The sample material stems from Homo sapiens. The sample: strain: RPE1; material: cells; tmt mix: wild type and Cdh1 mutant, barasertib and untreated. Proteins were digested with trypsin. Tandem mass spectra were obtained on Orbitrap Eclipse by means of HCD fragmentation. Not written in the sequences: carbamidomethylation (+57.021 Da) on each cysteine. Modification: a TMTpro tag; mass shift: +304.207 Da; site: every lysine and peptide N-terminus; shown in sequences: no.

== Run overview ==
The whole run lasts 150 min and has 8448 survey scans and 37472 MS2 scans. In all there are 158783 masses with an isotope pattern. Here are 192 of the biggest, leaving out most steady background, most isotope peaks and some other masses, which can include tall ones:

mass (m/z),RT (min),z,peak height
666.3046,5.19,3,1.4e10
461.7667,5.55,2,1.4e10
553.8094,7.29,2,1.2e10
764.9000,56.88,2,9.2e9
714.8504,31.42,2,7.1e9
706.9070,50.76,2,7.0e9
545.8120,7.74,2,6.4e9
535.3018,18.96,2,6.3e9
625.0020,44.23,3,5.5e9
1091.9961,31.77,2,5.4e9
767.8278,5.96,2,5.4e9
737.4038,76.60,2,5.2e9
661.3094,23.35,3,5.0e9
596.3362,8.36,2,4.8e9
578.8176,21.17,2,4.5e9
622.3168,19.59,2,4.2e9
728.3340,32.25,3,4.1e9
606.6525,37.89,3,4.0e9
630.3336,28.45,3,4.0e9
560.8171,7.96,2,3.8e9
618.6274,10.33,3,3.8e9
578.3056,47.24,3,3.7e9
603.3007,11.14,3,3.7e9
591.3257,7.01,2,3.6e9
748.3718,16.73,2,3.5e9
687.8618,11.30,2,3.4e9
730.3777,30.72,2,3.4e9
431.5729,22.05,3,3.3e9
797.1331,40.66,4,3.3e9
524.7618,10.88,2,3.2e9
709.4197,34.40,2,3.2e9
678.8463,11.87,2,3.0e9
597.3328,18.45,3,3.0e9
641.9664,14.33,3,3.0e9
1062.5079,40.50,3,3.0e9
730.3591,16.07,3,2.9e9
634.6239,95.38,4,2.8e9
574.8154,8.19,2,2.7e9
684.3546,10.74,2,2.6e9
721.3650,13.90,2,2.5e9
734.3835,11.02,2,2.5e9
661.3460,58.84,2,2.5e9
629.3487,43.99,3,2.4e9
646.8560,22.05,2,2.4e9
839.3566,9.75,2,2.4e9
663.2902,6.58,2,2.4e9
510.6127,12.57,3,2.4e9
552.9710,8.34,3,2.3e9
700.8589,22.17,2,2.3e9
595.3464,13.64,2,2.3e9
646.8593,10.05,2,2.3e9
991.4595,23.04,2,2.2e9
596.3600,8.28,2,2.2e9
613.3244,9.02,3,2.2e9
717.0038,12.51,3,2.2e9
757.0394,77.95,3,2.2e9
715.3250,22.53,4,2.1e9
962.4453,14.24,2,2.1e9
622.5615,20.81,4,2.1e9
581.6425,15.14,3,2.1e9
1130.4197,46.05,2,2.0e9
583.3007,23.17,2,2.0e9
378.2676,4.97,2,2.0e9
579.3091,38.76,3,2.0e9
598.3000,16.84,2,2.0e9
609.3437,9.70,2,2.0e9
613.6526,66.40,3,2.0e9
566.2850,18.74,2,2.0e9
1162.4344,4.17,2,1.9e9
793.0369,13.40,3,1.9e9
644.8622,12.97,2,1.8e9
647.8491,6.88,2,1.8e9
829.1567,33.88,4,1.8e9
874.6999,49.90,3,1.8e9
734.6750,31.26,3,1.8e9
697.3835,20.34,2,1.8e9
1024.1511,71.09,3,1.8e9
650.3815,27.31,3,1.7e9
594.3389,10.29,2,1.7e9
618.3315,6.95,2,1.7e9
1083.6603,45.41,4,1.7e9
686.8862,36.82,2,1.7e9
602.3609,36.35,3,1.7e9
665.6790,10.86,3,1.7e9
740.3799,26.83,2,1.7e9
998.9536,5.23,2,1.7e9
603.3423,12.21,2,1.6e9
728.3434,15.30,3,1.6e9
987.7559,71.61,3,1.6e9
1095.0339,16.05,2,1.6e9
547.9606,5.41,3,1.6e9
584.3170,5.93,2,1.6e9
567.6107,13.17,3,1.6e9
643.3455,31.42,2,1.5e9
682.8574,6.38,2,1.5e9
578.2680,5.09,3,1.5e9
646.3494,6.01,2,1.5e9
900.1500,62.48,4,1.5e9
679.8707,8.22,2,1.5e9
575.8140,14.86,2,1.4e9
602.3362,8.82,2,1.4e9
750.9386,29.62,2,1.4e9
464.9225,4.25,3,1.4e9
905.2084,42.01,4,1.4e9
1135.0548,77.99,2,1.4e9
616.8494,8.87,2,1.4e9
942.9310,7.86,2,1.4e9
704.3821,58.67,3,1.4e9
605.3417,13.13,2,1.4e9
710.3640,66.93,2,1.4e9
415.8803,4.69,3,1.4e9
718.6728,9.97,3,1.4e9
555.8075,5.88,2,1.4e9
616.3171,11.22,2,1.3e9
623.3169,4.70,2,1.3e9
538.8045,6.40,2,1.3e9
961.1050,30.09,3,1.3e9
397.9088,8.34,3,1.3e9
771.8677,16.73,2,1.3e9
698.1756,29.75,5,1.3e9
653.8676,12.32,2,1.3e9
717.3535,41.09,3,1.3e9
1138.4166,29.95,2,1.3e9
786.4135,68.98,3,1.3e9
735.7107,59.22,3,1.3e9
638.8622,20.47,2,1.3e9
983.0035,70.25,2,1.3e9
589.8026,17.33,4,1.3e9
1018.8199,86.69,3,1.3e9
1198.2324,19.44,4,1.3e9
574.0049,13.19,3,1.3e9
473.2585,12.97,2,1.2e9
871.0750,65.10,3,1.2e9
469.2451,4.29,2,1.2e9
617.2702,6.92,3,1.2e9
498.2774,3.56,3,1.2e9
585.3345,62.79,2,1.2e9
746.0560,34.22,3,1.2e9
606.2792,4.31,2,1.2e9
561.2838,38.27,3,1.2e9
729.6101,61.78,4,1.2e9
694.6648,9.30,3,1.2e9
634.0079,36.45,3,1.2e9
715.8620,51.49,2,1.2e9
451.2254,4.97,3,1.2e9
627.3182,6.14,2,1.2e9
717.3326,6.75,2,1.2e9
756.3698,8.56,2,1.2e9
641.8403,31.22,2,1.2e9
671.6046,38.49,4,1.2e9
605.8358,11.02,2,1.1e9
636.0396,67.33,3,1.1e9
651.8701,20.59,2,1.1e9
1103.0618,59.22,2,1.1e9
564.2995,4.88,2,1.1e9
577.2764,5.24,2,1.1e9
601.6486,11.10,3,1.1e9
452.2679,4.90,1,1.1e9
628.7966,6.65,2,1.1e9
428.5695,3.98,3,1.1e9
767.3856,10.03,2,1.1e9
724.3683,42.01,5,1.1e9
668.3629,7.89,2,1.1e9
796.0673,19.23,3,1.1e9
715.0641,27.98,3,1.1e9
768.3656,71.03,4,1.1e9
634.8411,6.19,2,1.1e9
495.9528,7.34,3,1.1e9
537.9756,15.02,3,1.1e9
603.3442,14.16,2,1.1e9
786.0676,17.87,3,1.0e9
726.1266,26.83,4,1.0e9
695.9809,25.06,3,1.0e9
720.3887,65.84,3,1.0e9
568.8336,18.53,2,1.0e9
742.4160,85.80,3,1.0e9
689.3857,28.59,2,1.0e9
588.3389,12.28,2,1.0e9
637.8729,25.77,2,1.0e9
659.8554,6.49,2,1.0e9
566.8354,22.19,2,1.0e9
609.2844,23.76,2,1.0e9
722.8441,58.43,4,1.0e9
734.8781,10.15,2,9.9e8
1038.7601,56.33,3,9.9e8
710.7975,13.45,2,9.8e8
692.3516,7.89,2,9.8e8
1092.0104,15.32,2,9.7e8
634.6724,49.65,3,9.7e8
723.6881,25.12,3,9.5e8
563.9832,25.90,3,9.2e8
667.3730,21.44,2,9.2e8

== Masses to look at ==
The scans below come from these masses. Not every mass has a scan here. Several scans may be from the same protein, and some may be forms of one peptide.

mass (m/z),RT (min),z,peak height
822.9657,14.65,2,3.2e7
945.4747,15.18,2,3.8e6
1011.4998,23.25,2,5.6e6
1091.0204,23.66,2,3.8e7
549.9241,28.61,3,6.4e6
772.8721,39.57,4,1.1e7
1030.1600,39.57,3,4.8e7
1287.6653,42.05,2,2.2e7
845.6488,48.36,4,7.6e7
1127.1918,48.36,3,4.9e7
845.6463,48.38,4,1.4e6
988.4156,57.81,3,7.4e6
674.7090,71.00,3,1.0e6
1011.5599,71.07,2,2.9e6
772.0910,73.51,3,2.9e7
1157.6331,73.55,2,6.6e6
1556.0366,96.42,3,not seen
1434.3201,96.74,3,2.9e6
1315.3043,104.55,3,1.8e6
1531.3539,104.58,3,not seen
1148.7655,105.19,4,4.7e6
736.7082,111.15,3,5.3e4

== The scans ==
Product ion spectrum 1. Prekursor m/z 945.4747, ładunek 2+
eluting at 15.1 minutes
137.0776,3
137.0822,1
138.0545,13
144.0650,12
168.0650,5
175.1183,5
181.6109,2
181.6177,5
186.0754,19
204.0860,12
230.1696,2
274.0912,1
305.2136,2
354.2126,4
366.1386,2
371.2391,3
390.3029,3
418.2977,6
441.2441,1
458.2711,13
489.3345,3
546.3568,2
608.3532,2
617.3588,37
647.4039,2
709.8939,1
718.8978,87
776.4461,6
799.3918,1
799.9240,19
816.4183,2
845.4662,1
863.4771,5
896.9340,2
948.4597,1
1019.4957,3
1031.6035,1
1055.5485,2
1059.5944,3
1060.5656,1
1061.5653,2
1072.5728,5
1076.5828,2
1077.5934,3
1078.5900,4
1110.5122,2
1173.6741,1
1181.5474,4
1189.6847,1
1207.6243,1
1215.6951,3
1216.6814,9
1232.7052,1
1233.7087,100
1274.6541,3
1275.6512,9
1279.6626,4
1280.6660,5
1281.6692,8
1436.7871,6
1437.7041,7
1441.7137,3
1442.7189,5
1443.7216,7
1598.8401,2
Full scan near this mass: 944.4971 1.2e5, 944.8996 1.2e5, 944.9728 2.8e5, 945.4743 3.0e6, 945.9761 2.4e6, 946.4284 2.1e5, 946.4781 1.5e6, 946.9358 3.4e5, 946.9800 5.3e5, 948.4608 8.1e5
Labelled peaks:
b1: 418.30
b2: 489.33
b3: 546.36
b4: 647.40
b5: 776.45
b6: 863.48
b8: 1059.59
b9: 1215.70
b9^2: 608.35
b6-H2O: 845.47
a1: 390.30
a8: 1031.60
whole tag: 305.21
Likeliest peptide: LAGTESPVREEPGED
Confidence: 80%
Alternative assignments: -

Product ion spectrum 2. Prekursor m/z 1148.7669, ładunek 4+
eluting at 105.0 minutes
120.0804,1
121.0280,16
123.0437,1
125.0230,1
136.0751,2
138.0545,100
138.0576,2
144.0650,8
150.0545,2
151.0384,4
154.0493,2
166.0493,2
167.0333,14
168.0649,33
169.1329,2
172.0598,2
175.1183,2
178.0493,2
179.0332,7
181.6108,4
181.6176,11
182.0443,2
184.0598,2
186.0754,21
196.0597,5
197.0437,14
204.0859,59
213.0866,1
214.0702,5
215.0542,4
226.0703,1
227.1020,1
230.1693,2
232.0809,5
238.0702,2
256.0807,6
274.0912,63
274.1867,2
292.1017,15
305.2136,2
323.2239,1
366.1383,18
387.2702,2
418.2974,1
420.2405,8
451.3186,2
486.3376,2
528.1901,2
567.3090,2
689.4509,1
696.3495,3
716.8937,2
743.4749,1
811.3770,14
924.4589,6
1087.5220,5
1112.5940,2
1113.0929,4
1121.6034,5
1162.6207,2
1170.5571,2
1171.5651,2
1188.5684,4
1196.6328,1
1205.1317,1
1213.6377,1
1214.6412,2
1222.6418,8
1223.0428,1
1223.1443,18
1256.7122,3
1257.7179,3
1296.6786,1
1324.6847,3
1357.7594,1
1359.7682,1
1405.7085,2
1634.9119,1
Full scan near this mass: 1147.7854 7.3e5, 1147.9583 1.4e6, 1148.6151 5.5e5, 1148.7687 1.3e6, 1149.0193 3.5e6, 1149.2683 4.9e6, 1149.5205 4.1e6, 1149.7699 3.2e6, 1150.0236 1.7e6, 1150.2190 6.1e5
Labelled peaks: no assignments
Likeliest peptide: no peptide assigned

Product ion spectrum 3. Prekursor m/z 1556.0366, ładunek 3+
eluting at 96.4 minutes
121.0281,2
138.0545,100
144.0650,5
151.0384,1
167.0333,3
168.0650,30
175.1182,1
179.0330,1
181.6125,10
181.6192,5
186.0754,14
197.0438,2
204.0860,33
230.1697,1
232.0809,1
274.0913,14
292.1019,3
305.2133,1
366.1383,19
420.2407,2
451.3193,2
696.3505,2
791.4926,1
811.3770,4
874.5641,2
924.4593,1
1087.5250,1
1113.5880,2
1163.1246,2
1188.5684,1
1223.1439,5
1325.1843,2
Labelled peaks: no assignments
Likeliest peptide: no reliable match

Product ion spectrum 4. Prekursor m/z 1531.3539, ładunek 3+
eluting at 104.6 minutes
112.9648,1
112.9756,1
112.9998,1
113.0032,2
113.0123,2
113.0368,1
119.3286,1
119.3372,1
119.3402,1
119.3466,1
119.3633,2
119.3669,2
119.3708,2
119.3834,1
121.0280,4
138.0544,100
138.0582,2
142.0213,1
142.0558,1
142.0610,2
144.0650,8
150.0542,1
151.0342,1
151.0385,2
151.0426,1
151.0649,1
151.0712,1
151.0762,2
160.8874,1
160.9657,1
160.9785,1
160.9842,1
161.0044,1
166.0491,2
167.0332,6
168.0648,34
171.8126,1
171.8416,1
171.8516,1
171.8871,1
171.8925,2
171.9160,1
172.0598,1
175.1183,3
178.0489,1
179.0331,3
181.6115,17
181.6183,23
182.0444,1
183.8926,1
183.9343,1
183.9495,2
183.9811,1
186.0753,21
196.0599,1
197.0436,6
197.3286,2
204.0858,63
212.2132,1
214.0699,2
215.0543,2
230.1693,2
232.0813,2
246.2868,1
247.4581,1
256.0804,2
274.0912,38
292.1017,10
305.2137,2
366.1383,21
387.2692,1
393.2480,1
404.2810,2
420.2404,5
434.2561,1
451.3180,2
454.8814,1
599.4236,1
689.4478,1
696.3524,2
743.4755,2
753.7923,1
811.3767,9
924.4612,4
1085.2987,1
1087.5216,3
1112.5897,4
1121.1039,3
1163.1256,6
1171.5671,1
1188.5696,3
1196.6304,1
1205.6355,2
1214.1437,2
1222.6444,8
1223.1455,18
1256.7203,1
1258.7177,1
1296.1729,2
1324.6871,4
Labelled peaks:
y1: 175.12
y3: 387.27
y5: 599.42
y7: 743.48
b1: 420.24
b3: 696.35
b4: 811.38
b5: 924.46
b6: 1087.52
b7: 1188.57
ox HexNAc fragment: 138.05
ox HexNAc fragment: 144.07
ox HexNAc-2H2O: 168.06
ox HexNAc-H2O: 186.08
ox HexNAc: 204.09
ox HexHexNAc: 366.14
Y0^2: 1121.10
Y1^2: 1222.64
whole tag: 305.21
Y1^2 M+1: 1223.15
Likeliest peptide: DFEDLYTPVNGSIVIVR, glycosylated (about 2351 Da of glycan, composition uncertain)
Confidence: 90%
Alternative assignments: -

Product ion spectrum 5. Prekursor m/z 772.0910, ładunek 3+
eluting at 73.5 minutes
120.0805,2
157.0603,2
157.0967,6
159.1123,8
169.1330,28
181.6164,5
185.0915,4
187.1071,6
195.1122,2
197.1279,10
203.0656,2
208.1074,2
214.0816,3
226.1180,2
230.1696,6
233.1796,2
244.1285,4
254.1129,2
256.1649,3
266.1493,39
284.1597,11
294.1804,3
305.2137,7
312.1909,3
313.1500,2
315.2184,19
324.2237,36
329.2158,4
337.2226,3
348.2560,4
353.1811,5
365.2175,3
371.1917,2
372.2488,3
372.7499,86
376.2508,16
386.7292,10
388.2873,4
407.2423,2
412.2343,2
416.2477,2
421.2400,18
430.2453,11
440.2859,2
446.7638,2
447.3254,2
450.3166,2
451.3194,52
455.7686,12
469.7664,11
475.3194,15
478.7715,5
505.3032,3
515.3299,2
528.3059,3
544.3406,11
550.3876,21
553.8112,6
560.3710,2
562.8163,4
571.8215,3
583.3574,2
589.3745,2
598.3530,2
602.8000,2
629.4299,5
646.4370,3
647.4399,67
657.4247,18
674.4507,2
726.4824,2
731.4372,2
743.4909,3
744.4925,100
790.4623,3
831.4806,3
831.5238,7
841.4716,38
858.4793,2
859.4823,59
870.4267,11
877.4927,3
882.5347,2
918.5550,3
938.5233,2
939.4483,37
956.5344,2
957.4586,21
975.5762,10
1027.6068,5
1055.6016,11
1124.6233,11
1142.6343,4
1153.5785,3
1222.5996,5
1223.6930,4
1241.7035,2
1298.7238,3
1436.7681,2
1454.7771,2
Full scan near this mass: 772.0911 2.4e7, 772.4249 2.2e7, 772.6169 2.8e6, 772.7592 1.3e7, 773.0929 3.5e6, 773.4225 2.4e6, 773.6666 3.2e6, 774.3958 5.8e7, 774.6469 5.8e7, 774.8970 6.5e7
Labelled peaks:
y1: 451.32
y2: 550.39
y3: 647.44
y3^2: 324.22
y4: 744.49
y4^2: 372.75
y5: 831.52
y6: 918.56
y7: 975.58
b1: 376.25
b2: 475.32
b5: 870.43
b6: 957.46
b8: 1153.58
y3-H2O: 629.43
y4-H2O: 726.48
b3-H3PO4: 544.34
b4-H3PO4: 657.42
b6-H3PO4: 859.48
b6-H2O: 939.45
b7-H3PO4: 956.53
b8-H3PO4: 1055.60
b9-H3PO4: 1142.63
b9-H2O: 1222.60
b10-H3PO4: 1241.70
b11-H3PO4: 1298.72
a1: 348.26
a2: 447.33
int(VG): 157.10
int(VS-CO): 159.11
int(PV-CO): 169.13
int(SP): 185.09
int(VS): 187.11
int(PP): 195.11
int(PV): 197.13
int(DS): 203.07
int(SVG-H2O): 226.12
int(SVG): 244.13
int(SPV-H2O): 266.15
int(SPV): 284.16
int(PPV): 294.18
int(SPVS): 371.19
whole tag: 305.21
Likeliest peptide: AVS(ph)LDSPVSVGSSPPVK
Confidence: 99%
Alternative assignments: -

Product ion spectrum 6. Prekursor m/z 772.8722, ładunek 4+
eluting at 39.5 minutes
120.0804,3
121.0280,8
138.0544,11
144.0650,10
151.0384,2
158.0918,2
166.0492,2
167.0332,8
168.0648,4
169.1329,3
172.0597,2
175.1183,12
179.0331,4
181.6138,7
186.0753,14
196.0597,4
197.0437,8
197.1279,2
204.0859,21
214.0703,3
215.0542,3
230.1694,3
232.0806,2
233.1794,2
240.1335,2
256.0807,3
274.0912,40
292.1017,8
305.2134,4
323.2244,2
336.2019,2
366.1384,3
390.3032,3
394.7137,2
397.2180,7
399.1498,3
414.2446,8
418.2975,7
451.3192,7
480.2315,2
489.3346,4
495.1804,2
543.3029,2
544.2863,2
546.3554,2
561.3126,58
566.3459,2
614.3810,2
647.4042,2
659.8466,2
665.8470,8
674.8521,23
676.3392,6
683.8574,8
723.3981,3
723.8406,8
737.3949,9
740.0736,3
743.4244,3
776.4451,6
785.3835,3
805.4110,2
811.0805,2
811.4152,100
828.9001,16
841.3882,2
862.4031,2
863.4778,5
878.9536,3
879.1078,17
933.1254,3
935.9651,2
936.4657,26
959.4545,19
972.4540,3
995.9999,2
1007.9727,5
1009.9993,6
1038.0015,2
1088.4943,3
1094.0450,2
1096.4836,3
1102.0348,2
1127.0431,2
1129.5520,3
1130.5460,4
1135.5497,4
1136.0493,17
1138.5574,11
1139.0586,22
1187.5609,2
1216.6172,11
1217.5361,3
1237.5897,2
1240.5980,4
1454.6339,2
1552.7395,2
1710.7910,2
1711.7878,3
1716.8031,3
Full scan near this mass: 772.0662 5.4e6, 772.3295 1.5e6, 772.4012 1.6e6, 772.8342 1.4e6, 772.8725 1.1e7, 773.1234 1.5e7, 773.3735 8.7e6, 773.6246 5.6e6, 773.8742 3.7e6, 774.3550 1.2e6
Labelled peaks:
y1: 175.12
y4: 414.24
y5: 561.31
y6: 676.34
y8: 862.40
y9: 959.45
y9^2: 480.23
y10: 1088.49
y11: 1217.54
y14^2: 785.38
y15^2: 828.90
y18^2: 972.45
y19^2: 1007.97
b1: 418.30
b2: 489.33
b3: 546.36
b4: 647.40
b5: 776.45
b6: 863.48
b11^2: 737.39
b14^2: 878.95
b15^2: 936.47
b16^2: 1010.00
b18^2: 1094.05
y1-NH3: 158.09
y4-NH3: 397.22
y5-NH3: 544.29
y14-NH3: 1552.74
a1: 390.30
ox HexNAc fragment: 138.05
ox HexNAc fragment: 144.07
ox HexNAc-2H2O: 168.06
ox HexNAc-H2O: 186.08
ox HexNAc: 204.09
ox NeuAc-H2O: 274.09
ox NeuAc: 292.10
ox HexHexNAc: 366.14
Y0^3: 811.42
Y1^3: 879.11
Y0^2: 1216.62
int(PV-CO): 169.13
int(PV): 197.13
int(PAA): 240.13
int(PGED): 399.15
imm F: 120.08
whole tag: 305.21
Likeliest peptide: LAGTESPVREEPGEDFPAAR with O-linked sugar of composition HexNAc1Hex1NeuAc1 (+656.228 Da) (unlocalised)
Confidence: 90%
Alternative assignments: -

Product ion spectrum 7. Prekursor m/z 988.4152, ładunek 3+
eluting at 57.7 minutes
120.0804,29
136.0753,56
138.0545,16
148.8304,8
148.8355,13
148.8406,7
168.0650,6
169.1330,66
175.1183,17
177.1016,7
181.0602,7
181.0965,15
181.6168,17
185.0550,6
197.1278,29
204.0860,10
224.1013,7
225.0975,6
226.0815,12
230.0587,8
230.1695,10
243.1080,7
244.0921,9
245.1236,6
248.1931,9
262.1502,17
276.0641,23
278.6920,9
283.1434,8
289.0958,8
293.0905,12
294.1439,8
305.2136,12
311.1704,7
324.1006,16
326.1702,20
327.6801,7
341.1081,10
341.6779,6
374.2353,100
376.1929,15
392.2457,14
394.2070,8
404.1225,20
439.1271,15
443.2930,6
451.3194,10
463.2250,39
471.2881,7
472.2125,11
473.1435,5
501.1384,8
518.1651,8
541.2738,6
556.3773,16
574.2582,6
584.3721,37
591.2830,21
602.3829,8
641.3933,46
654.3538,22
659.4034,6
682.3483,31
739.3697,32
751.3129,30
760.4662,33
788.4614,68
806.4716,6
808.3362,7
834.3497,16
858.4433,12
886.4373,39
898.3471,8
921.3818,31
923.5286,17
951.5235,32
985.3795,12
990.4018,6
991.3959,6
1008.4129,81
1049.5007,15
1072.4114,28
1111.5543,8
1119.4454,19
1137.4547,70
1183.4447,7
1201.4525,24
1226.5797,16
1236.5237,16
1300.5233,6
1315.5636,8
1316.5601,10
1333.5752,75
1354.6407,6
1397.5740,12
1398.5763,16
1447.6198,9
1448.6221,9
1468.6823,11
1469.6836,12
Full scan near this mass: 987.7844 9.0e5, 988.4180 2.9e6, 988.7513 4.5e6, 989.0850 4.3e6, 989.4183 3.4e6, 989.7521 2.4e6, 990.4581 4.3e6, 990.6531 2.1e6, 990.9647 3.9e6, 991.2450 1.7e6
Labelled peaks:
y1: 175.12
y2: 262.15
y3: 376.19
y4: 463.23
y5: 591.28
y6: 751.31
y7: 898.35
y8: 985.38
y9: 1072.41
y10: 1201.45
y11: 1300.52
y12: 1397.57
b1: 472.21
b3: 682.35
b4: 739.37
b5: 886.44
b6: 1049.50
y2-NH3: 245.12
y5-NH3: 574.26
y7-CH4SO: 834.35
y8-CH4SO: 921.38
y9-CH4SO: 1008.41
y10-CH4SO: 1137.45
y10-H2O: 1183.44
y11-CH4SO: 1236.52
y12-CH4SO: 1333.58
y13-CH4SO: 1447.62
b2-H3PO4: 471.29
b3-H3PO4: 584.37
b4-H3PO4: 641.39
b5-H3PO4: 788.46
b6-H3PO4: 951.52
b7-H3PO4: 1111.55
b8-H3PO4: 1226.58
b9-H3PO4: 1354.64
b10-H3PO4: 1468.68
a2: 541.27
a3: 654.35
a5: 858.44
int(NPV): 311.17
int(PVE): 326.17
int(CDQ): 404.12
int(YCD): 439.13
int(CDQN): 518.17
imm F: 120.08
imm Y: 136.08
whole tag: 305.21
y12 M+1: 1398.58
y13-CH4SO M+1: 1448.62
b10-H3PO4 M+1: 1469.68
Likeliest peptide: S(ph)PLGFYCDQNPVESSM(ox)CQSNSR
Confidence: 99%
Alternative assignments: -

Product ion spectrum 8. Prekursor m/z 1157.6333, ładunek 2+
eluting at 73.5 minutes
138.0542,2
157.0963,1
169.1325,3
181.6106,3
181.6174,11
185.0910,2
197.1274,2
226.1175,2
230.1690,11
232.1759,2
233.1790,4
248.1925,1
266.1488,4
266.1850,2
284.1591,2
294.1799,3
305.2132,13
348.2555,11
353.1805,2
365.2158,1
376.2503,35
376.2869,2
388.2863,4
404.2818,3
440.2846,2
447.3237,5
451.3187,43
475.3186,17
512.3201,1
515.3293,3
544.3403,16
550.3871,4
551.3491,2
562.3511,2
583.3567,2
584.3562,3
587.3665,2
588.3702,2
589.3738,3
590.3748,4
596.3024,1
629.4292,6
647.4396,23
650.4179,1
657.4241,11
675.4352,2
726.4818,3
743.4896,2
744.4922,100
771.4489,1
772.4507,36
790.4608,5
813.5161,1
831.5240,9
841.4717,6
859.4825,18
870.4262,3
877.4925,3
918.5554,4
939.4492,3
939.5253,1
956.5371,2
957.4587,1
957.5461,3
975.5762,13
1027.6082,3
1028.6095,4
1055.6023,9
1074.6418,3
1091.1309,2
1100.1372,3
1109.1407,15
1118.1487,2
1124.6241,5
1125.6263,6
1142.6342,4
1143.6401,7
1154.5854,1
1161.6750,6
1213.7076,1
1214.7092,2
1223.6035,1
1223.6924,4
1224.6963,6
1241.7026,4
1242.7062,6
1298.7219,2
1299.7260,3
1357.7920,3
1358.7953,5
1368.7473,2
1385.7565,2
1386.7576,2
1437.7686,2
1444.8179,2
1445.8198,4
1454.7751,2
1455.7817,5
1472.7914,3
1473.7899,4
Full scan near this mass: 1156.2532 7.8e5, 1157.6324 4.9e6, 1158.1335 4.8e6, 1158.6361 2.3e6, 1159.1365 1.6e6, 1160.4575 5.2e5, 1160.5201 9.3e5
The same neutral mass as scan 5, in a different charge state and at about the same time. The peaks in common include scan 5's b6, y1, y2, y3, y4, y5, y6 and y7.
Labelled peaks:
y1: 451.32
y2: 550.39
y3: 647.44
y4: 744.49
y5: 831.52
y6: 918.56
y7: 975.58
y8: 1074.64
y9: 1161.68
y11: 1357.79
y12: 1444.82
b1: 376.25
b2: 475.32
b5: 870.43
b6: 957.46
y3-H2O: 629.43
y4-H2O: 726.48
y5-H2O: 813.52
b3-H3PO4: 544.34
b4-H3PO4: 657.42
b5-H3PO4: 772.45
b6-H3PO4: 859.48
b6-H2O: 939.45
b7-H3PO4: 956.54
b8-H3PO4: 1055.60
b9-H3PO4: 1142.63
b10-H3PO4: 1241.70
b11-H3PO4: 1298.72
b12-H3PO4: 1385.76
b13-H3PO4: 1472.79
a1: 348.26
a2: 447.32
int(VG): 157.10
int(PV-CO): 169.13
int(SP): 185.09
int(PV): 197.13
int(SPV-H2O): 266.15
int(SPV): 284.16
int(PPV): 294.18
whole tag: 305.21
b10-H3PO4 M+1: 1242.71
y11 M+1: 1358.80
b12-H3PO4 M+1: 1386.76
b13-H3PO4 M+1: 1473.79
Likeliest peptide: AVS(ph)LDSPVSVGSSPPVK
Confidence: 70%
Alternative assignments: AVSLDS(ph)PVSVGSSPPVK [30%]
The peaks do not settle the modification site.

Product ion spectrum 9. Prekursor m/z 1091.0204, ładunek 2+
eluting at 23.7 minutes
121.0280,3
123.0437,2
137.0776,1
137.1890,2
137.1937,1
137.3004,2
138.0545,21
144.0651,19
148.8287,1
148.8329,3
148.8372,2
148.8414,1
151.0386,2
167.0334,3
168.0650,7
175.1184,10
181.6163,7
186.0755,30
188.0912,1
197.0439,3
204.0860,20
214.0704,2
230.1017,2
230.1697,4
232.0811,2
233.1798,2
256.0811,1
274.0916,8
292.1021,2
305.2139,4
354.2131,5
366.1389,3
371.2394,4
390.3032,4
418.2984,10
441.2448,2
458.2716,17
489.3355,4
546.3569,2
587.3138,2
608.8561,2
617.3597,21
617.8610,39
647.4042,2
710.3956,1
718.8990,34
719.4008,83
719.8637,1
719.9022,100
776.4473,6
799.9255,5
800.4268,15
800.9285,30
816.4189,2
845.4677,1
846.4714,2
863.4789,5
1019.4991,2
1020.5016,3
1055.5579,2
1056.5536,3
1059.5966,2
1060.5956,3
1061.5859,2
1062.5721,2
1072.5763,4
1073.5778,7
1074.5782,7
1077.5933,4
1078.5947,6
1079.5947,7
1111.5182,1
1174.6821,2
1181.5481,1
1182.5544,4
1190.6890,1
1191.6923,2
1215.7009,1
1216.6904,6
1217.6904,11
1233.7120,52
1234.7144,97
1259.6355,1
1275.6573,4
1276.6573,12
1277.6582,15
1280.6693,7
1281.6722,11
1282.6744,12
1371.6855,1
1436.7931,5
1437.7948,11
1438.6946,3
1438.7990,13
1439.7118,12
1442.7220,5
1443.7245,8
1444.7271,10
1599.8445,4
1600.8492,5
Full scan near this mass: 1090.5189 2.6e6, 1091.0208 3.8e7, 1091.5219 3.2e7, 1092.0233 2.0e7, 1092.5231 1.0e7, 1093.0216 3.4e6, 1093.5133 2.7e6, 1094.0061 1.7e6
Labelled peaks:
y1: 175.12
y3: 371.24
y4: 458.27
y5: 587.31
y8: 816.42
b1: 418.30
b2: 489.34
b3: 546.36
b4: 647.40
b5: 776.45
b6: 863.48
b8: 1059.60
y3-NH3: 354.21
y4-NH3: 441.24
b6-H2O: 845.47
a1: 390.30
ox HexNAc fragment: 138.05
ox HexNAc fragment: 144.07
ox HexNAc-2H2O: 168.07
ox HexNAc-H2O: 186.08
ox HexNAc: 204.09
ox NeuAc-H2O: 274.09
ox NeuAc: 292.10
ox HexHexNAc: 366.14
Y0^2: 617.36
Y1^2: 718.90
Y0: 1233.71
Y1: 1436.79
whole tag: 305.21
b8 M+1: 1060.60
Likeliest peptide: LAGTESPVR plus O-linked sugar of composition HexNAc1Hex1NeuAc2 (+947.323 Da), site not determined
Confidence: 90%
Alternative assignments: -

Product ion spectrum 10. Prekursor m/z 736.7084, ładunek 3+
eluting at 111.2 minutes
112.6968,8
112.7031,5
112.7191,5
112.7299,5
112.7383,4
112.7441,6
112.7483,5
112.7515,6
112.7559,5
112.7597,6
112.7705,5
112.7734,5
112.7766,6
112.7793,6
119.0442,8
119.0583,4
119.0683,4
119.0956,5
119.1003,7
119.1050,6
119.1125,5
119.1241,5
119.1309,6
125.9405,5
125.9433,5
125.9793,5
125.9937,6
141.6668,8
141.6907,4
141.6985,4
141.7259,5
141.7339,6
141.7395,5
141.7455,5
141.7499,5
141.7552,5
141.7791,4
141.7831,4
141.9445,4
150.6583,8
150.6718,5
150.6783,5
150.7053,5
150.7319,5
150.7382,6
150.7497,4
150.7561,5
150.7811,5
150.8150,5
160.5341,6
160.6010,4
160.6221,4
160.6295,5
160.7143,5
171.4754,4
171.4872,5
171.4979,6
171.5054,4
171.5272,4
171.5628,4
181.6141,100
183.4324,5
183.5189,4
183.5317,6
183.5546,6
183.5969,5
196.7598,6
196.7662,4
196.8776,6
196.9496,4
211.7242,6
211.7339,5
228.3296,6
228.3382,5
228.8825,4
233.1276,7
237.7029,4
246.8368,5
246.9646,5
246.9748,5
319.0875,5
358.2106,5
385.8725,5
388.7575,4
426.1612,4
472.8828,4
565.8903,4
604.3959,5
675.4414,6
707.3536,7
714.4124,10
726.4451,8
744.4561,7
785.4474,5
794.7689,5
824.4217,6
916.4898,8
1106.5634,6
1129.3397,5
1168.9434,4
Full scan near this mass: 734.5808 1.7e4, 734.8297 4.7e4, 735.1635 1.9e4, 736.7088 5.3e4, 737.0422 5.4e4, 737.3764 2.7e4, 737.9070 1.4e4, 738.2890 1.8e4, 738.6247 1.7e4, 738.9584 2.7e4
Labelled peaks: no assignments
Likeliest peptide: unidentified

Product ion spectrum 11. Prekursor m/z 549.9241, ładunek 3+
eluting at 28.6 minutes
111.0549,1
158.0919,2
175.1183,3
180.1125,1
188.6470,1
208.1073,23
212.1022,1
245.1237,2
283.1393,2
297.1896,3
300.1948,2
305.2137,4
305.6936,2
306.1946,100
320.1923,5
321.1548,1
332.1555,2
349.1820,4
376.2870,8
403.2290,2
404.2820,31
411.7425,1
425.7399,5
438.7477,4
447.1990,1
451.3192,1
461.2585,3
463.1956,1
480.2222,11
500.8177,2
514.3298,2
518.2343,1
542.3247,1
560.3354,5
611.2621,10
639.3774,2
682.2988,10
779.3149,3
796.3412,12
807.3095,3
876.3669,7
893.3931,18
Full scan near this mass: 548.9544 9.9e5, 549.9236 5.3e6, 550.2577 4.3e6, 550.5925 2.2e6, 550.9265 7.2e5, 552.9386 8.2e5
Labelled peaks:
y1: 175.12
y3: 349.18
y4: 480.22
y5: 611.26
y6: 682.30
y7: 796.34
y8: 893.39
y8^2: 447.20
b1: 404.28
y1-NH3: 158.09
y2-NH3: 245.12
y3-NH3: 332.16
y4-NH3: 463.20
y7-NH3: 779.31
y8-NH3: 876.37
b3-H3PO4: 560.34
a1: 376.29
int(PN): 212.10
int(PNA): 283.14
whole tag: 305.21
Likeliest peptide: VSS(ph)PPNAMMSSR
Confidence: 80%
Alternative assignments: VS(ph)SPPNAMMSSR [20%]
The peaks do not settle the modification site.

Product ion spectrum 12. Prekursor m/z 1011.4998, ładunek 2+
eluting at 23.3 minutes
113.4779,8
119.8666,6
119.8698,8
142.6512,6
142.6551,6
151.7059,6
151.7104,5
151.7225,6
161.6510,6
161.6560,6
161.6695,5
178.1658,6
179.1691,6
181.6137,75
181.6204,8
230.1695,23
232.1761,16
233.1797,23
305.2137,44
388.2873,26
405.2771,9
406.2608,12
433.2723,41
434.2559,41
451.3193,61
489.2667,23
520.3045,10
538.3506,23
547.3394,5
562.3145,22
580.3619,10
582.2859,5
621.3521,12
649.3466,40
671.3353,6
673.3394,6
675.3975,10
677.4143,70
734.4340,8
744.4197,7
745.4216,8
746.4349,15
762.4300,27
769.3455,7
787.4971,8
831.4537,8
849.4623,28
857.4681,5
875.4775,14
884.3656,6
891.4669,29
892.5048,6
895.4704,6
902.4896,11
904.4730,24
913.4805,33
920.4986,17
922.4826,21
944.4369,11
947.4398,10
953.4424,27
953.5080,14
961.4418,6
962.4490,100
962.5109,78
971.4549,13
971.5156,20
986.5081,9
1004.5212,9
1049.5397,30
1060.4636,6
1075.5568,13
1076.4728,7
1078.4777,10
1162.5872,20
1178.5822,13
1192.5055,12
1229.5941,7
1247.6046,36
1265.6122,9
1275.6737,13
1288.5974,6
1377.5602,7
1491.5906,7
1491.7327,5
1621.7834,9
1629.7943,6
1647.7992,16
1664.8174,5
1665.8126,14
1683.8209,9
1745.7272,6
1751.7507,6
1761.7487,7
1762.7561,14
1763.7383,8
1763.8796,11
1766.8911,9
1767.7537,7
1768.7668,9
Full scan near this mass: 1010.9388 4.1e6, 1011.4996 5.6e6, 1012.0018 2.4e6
Labelled peaks:
y1: 451.32
y2: 580.36
y3: 677.41
b1: 433.27
b2: 520.30
b3: 649.35
b4: 762.43
b5: 849.46
b6: 920.50
b7: 1049.54
b8: 1178.58
y4-H3PO4: 746.43
y5-H3PO4: 875.48
y6-H3PO4: 1004.52
y7-H3PO4: 1075.56
y8-H3PO4: 1162.59
y9-H3PO4: 1275.67
b4-H2O: 744.42
b5-H2O: 831.45
b6-H2O: 902.49
b9-H3PO4: 1247.60
a1: 405.28
a3: 621.35
a4: 734.43
a6: 892.50
prec-H3PO4^2: 962.51
whole tag: 305.21
Likeliest peptide: QSELSAEES(ph)PEK
Confidence: 99%
Alternative assignments: -

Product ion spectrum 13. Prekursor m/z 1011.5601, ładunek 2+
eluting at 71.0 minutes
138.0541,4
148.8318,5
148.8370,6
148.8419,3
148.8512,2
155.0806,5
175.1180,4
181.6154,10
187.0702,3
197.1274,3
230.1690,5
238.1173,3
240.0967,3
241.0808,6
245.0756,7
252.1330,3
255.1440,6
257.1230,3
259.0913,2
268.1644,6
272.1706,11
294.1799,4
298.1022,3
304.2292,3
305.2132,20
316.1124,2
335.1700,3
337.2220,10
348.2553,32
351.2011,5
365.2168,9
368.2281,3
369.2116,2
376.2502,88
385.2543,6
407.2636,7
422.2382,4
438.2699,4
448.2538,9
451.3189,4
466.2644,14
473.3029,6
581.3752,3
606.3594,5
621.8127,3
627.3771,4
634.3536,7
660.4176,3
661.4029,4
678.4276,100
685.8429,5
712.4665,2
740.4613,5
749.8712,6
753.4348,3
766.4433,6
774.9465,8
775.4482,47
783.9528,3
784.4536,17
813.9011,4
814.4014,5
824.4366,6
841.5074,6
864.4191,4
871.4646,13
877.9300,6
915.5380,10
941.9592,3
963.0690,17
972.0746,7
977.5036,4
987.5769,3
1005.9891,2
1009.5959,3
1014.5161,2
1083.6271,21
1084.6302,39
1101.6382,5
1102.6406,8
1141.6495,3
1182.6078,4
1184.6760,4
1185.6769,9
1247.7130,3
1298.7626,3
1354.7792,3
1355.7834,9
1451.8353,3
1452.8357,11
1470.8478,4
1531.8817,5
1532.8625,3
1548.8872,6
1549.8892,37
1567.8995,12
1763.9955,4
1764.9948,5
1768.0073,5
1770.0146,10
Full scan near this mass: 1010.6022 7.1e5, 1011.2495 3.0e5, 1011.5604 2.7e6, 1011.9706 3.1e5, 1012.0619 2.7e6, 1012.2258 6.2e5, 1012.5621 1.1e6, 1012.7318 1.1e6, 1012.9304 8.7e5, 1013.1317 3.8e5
Labelled peaks:
y1: 175.12
y2: 272.17
y3: 385.25
y5: 581.38
y6: 678.43
b1: 376.25
b2: 473.30
b4: 627.38
b5: 740.46
b6: 841.51
b8: 1009.60
y2-NH3: 255.14
y3-NH3: 368.23
y6-NH3: 661.40
y9-H3PO4: 915.54
y11-H3PO4: 1083.63
y12-H3PO4: 1184.68
y14-H3PO4: 1354.78
y15-H3PO4: 1451.84
y16-H3PO4: 1548.89
y16-H3PO4^2: 774.95
a1: 348.26
a5: 712.47
int(PPG): 252.13
int(PGL): 268.16
int(PPV): 294.18
int(PPGL): 365.22
int(PGLT): 369.21
int(PPVL): 407.26
int(PPGLT): 466.26
whole tag: 305.21
Likeliest peptide: APPGLTPAPAS(ph)PPVLPR
Confidence: 99%
Alternative assignments: -

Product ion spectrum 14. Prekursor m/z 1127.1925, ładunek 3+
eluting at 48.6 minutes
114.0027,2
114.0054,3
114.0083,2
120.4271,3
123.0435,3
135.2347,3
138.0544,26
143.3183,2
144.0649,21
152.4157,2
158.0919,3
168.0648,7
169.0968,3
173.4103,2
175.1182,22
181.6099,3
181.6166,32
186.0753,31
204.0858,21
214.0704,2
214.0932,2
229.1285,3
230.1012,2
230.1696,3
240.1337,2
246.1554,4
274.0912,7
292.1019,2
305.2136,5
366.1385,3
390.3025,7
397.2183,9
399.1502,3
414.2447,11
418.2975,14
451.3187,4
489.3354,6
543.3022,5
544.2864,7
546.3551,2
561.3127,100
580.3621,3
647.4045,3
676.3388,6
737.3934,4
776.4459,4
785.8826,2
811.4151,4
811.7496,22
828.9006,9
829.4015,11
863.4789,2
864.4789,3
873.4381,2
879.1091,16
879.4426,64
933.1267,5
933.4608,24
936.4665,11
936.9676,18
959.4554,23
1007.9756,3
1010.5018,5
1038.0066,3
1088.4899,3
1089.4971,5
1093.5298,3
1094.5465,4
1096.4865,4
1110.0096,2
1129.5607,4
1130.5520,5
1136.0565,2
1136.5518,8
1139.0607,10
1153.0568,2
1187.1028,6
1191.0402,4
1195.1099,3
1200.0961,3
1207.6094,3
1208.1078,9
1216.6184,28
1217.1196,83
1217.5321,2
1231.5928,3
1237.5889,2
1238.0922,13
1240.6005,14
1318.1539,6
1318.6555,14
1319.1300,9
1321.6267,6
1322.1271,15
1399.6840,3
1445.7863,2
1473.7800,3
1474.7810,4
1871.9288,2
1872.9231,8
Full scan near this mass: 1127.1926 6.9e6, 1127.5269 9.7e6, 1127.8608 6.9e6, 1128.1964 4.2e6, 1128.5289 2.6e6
Labelled peaks:
y1: 175.12
y2: 246.16
y4: 414.24
y5: 561.31
y6: 676.34
y9: 959.46
y10: 1088.49
y11: 1217.53
y15^2: 828.90
y19^2: 1007.98
b1: 418.30
b2: 489.34
b3: 546.36
b4: 647.40
b5: 776.45
b6: 863.48
b11: 1473.78
b11^2: 737.39
b15: 1871.93
b15^2: 936.47
b19^2: 1129.56
y1-NH3: 158.09
y2-NH3: 229.13
y4-NH3: 397.22
y5-NH3: 544.29
a1: 390.30
a11: 1445.79
ox HexNAc fragment: 138.05
ox HexNAc fragment: 144.06
ox HexNAc-2H2O: 168.06
ox HexNAc-H2O: 186.08
ox HexNAc: 204.09
ox NeuAc-H2O: 274.09
ox NeuAc: 292.10
ox HexHexNAc: 366.14
Y0^3: 811.42
Y1^3: 879.11
Y0^2: 1216.62
Y1^2: 1318.15
int(PA): 169.10
int(PAA): 240.13
int(PGED): 399.15
whole tag: 305.21
y15^2 M+1: 829.40
b6 M+1: 864.48
b15^2 M+1: 936.97
Y1^2 M+1: 1318.66
b11 M+1: 1474.78
Likeliest peptide: LAGTESPVREEPGEDFPAAR and O-linked sugar of composition HexNAc1Hex1NeuAc2 (+947.323 Da), position not fixed by the fragments
Confidence: 90%
Alternative assignments: -

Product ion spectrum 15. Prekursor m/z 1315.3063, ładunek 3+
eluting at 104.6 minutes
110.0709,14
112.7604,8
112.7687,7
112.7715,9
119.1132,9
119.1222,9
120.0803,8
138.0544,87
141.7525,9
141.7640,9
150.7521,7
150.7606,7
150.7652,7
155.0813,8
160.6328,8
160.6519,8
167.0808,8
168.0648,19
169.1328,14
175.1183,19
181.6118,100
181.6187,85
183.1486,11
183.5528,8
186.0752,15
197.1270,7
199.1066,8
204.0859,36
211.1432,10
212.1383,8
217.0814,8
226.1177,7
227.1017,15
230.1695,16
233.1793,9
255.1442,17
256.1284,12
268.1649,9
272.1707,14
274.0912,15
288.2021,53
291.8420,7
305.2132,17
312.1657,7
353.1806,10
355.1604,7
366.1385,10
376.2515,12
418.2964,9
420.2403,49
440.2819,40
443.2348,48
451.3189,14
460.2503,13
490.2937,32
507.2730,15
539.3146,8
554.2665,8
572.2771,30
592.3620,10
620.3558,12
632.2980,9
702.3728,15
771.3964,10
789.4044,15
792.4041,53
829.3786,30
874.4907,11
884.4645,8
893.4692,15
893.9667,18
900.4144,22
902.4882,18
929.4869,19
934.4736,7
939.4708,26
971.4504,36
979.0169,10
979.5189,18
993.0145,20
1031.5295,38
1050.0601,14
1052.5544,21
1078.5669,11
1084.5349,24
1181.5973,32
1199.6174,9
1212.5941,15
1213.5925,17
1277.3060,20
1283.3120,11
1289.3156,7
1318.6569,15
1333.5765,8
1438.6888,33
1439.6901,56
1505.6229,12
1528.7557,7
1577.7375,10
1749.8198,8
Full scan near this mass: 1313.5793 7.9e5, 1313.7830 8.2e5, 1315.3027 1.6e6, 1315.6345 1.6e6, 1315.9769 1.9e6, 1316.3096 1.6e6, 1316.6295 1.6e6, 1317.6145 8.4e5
Labelled peaks: no assignments
Likeliest peptide: unidentified

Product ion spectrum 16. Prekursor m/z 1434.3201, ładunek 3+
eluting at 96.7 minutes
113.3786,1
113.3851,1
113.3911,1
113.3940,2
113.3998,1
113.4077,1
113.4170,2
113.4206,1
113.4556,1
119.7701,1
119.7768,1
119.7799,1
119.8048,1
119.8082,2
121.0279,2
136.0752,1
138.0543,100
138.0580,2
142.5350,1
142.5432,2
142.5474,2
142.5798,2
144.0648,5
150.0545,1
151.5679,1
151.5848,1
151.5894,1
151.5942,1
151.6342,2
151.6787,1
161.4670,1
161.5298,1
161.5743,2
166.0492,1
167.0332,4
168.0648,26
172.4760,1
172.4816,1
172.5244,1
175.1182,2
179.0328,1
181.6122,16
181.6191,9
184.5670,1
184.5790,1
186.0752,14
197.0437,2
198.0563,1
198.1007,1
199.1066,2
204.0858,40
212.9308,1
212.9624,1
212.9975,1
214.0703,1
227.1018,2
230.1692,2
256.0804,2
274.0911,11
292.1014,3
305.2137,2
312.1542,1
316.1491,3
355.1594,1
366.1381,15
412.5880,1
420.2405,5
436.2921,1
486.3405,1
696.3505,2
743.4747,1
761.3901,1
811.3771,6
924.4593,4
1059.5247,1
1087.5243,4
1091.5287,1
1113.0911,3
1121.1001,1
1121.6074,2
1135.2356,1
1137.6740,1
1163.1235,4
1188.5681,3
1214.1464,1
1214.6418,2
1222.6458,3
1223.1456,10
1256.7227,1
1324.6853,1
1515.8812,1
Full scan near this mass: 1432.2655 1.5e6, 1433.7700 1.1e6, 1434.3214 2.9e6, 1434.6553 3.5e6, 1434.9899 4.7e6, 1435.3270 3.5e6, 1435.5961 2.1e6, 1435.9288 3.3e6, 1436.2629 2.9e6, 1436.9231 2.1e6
Labelled peaks:
y1: 175.12
y4: 486.34
y7: 743.47
b1: 420.24
b3: 696.35
b4: 811.38
b5: 924.46
b6: 1087.52
b7: 1188.57
a6: 1059.52
ox HexNAc fragment: 138.05
ox HexNAc fragment: 144.06
ox HexNAc-2H2O: 168.06
ox HexNAc-H2O: 186.08
ox HexNAc: 204.09
ox NeuAc-H2O: 274.09
ox NeuAc: 292.10
ox HexHexNAc: 366.14
Y0^2: 1121.10
Y1^2: 1222.65
int(TP): 199.11
imm Y: 136.08
whole tag: 305.21
Y0^2 M+1: 1121.61
Likeliest peptide: DFEDLYTPVNGSIVIVR carrying about 2060 Da of N-glycan of unsettled composition
Confidence: 90%
Alternative assignments: -

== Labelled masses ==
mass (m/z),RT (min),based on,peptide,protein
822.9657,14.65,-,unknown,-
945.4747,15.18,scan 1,LAGTESPVREEPGED (uncertain),"TFRC, if the peptide is right"
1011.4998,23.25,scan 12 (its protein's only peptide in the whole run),QSELSAEES(ph)PEK,CCDC93 (rests on one peptide)
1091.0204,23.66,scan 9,LAGTESPVR with O-linked sugar of composition HexNAc1Hex1NeuAc2 (+947.323 Da) (unlocalised),TFRC
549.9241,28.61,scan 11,VSS(ph)PPNAMMSSR (site uncertain),NCOA3
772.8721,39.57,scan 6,"LAGTESPVREEPGEDFPAAR, carrying O-linked sugar of composition HexNAc1Hex1NeuAc1 (+656.228 Da) at an undetermined site",TFRC
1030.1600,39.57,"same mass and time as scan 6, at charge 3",LAGTESPVREEPGEDFPAAR with O-linked sugar of composition HexNAc1Hex1NeuAc1 (+656.228 Da); the site is not settled,TFRC
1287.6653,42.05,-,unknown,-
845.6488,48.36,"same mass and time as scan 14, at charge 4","LAGTESPVREEPGEDFPAAR and O-linked sugar of composition HexNAc1Hex1NeuAc2 (+947.323 Da), position not fixed by the fragments",TFRC
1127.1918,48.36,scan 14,LAGTESPVREEPGEDFPAAR with O-linked sugar of composition HexNAc1Hex1NeuAc2 (+947.323 Da) (unlocalised),TFRC
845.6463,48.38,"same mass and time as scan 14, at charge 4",LAGTESPVREEPGEDFPAAR with O-linked sugar of composition HexNAc1Hex1NeuAc2 (+947.323 Da); the site is not settled,TFRC
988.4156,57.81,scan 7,S(ph)PLGFYCDQNPVESSM(ox)CQSNSR,NCOA3
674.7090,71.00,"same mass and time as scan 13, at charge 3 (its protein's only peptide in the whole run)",APPGLTPAPAS(ph)PPVLPR,AJM1 (rests on one peptide)
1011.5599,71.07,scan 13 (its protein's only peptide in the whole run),APPGLTPAPAS(ph)PPVLPR,AJM1 (rests on one peptide)
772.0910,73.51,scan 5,AVS(ph)LDSPVSVGSSPPVK,NCOA3
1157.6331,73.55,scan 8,AVS(ph)LDSPVSVGSSPPVK (site uncertain),NCOA3
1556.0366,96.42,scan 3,unknown,-
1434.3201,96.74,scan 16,"DFEDLYTPVNGSIVIVR with an N-glycan of about 2060 Da, composition not settled",TFRC
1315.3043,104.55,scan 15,unknown,-
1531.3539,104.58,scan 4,"DFEDLYTPVNGSIVIVR, glycosylated (about 2351 Da of glycan, composition uncertain)",TFRC
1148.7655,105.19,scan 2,unknown,-
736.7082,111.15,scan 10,unknown,-

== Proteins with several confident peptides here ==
- Scans 4, 6, 9, 14 and 16: 3 peptides of Transferrin receptor protein 1 (TFRC, P02786). These scans cover residues 101-120 and 242-258 of its 760 residues. Scan 1 may belong here too.
- Scans 5, 7, 8 and 11: 3 peptides of Nuclear receptor coactivator 3 (NCOA3, Q9Y6Q9). These scans cover residues 569-590, 855-871 and 1328-1339 of its 1424 residues.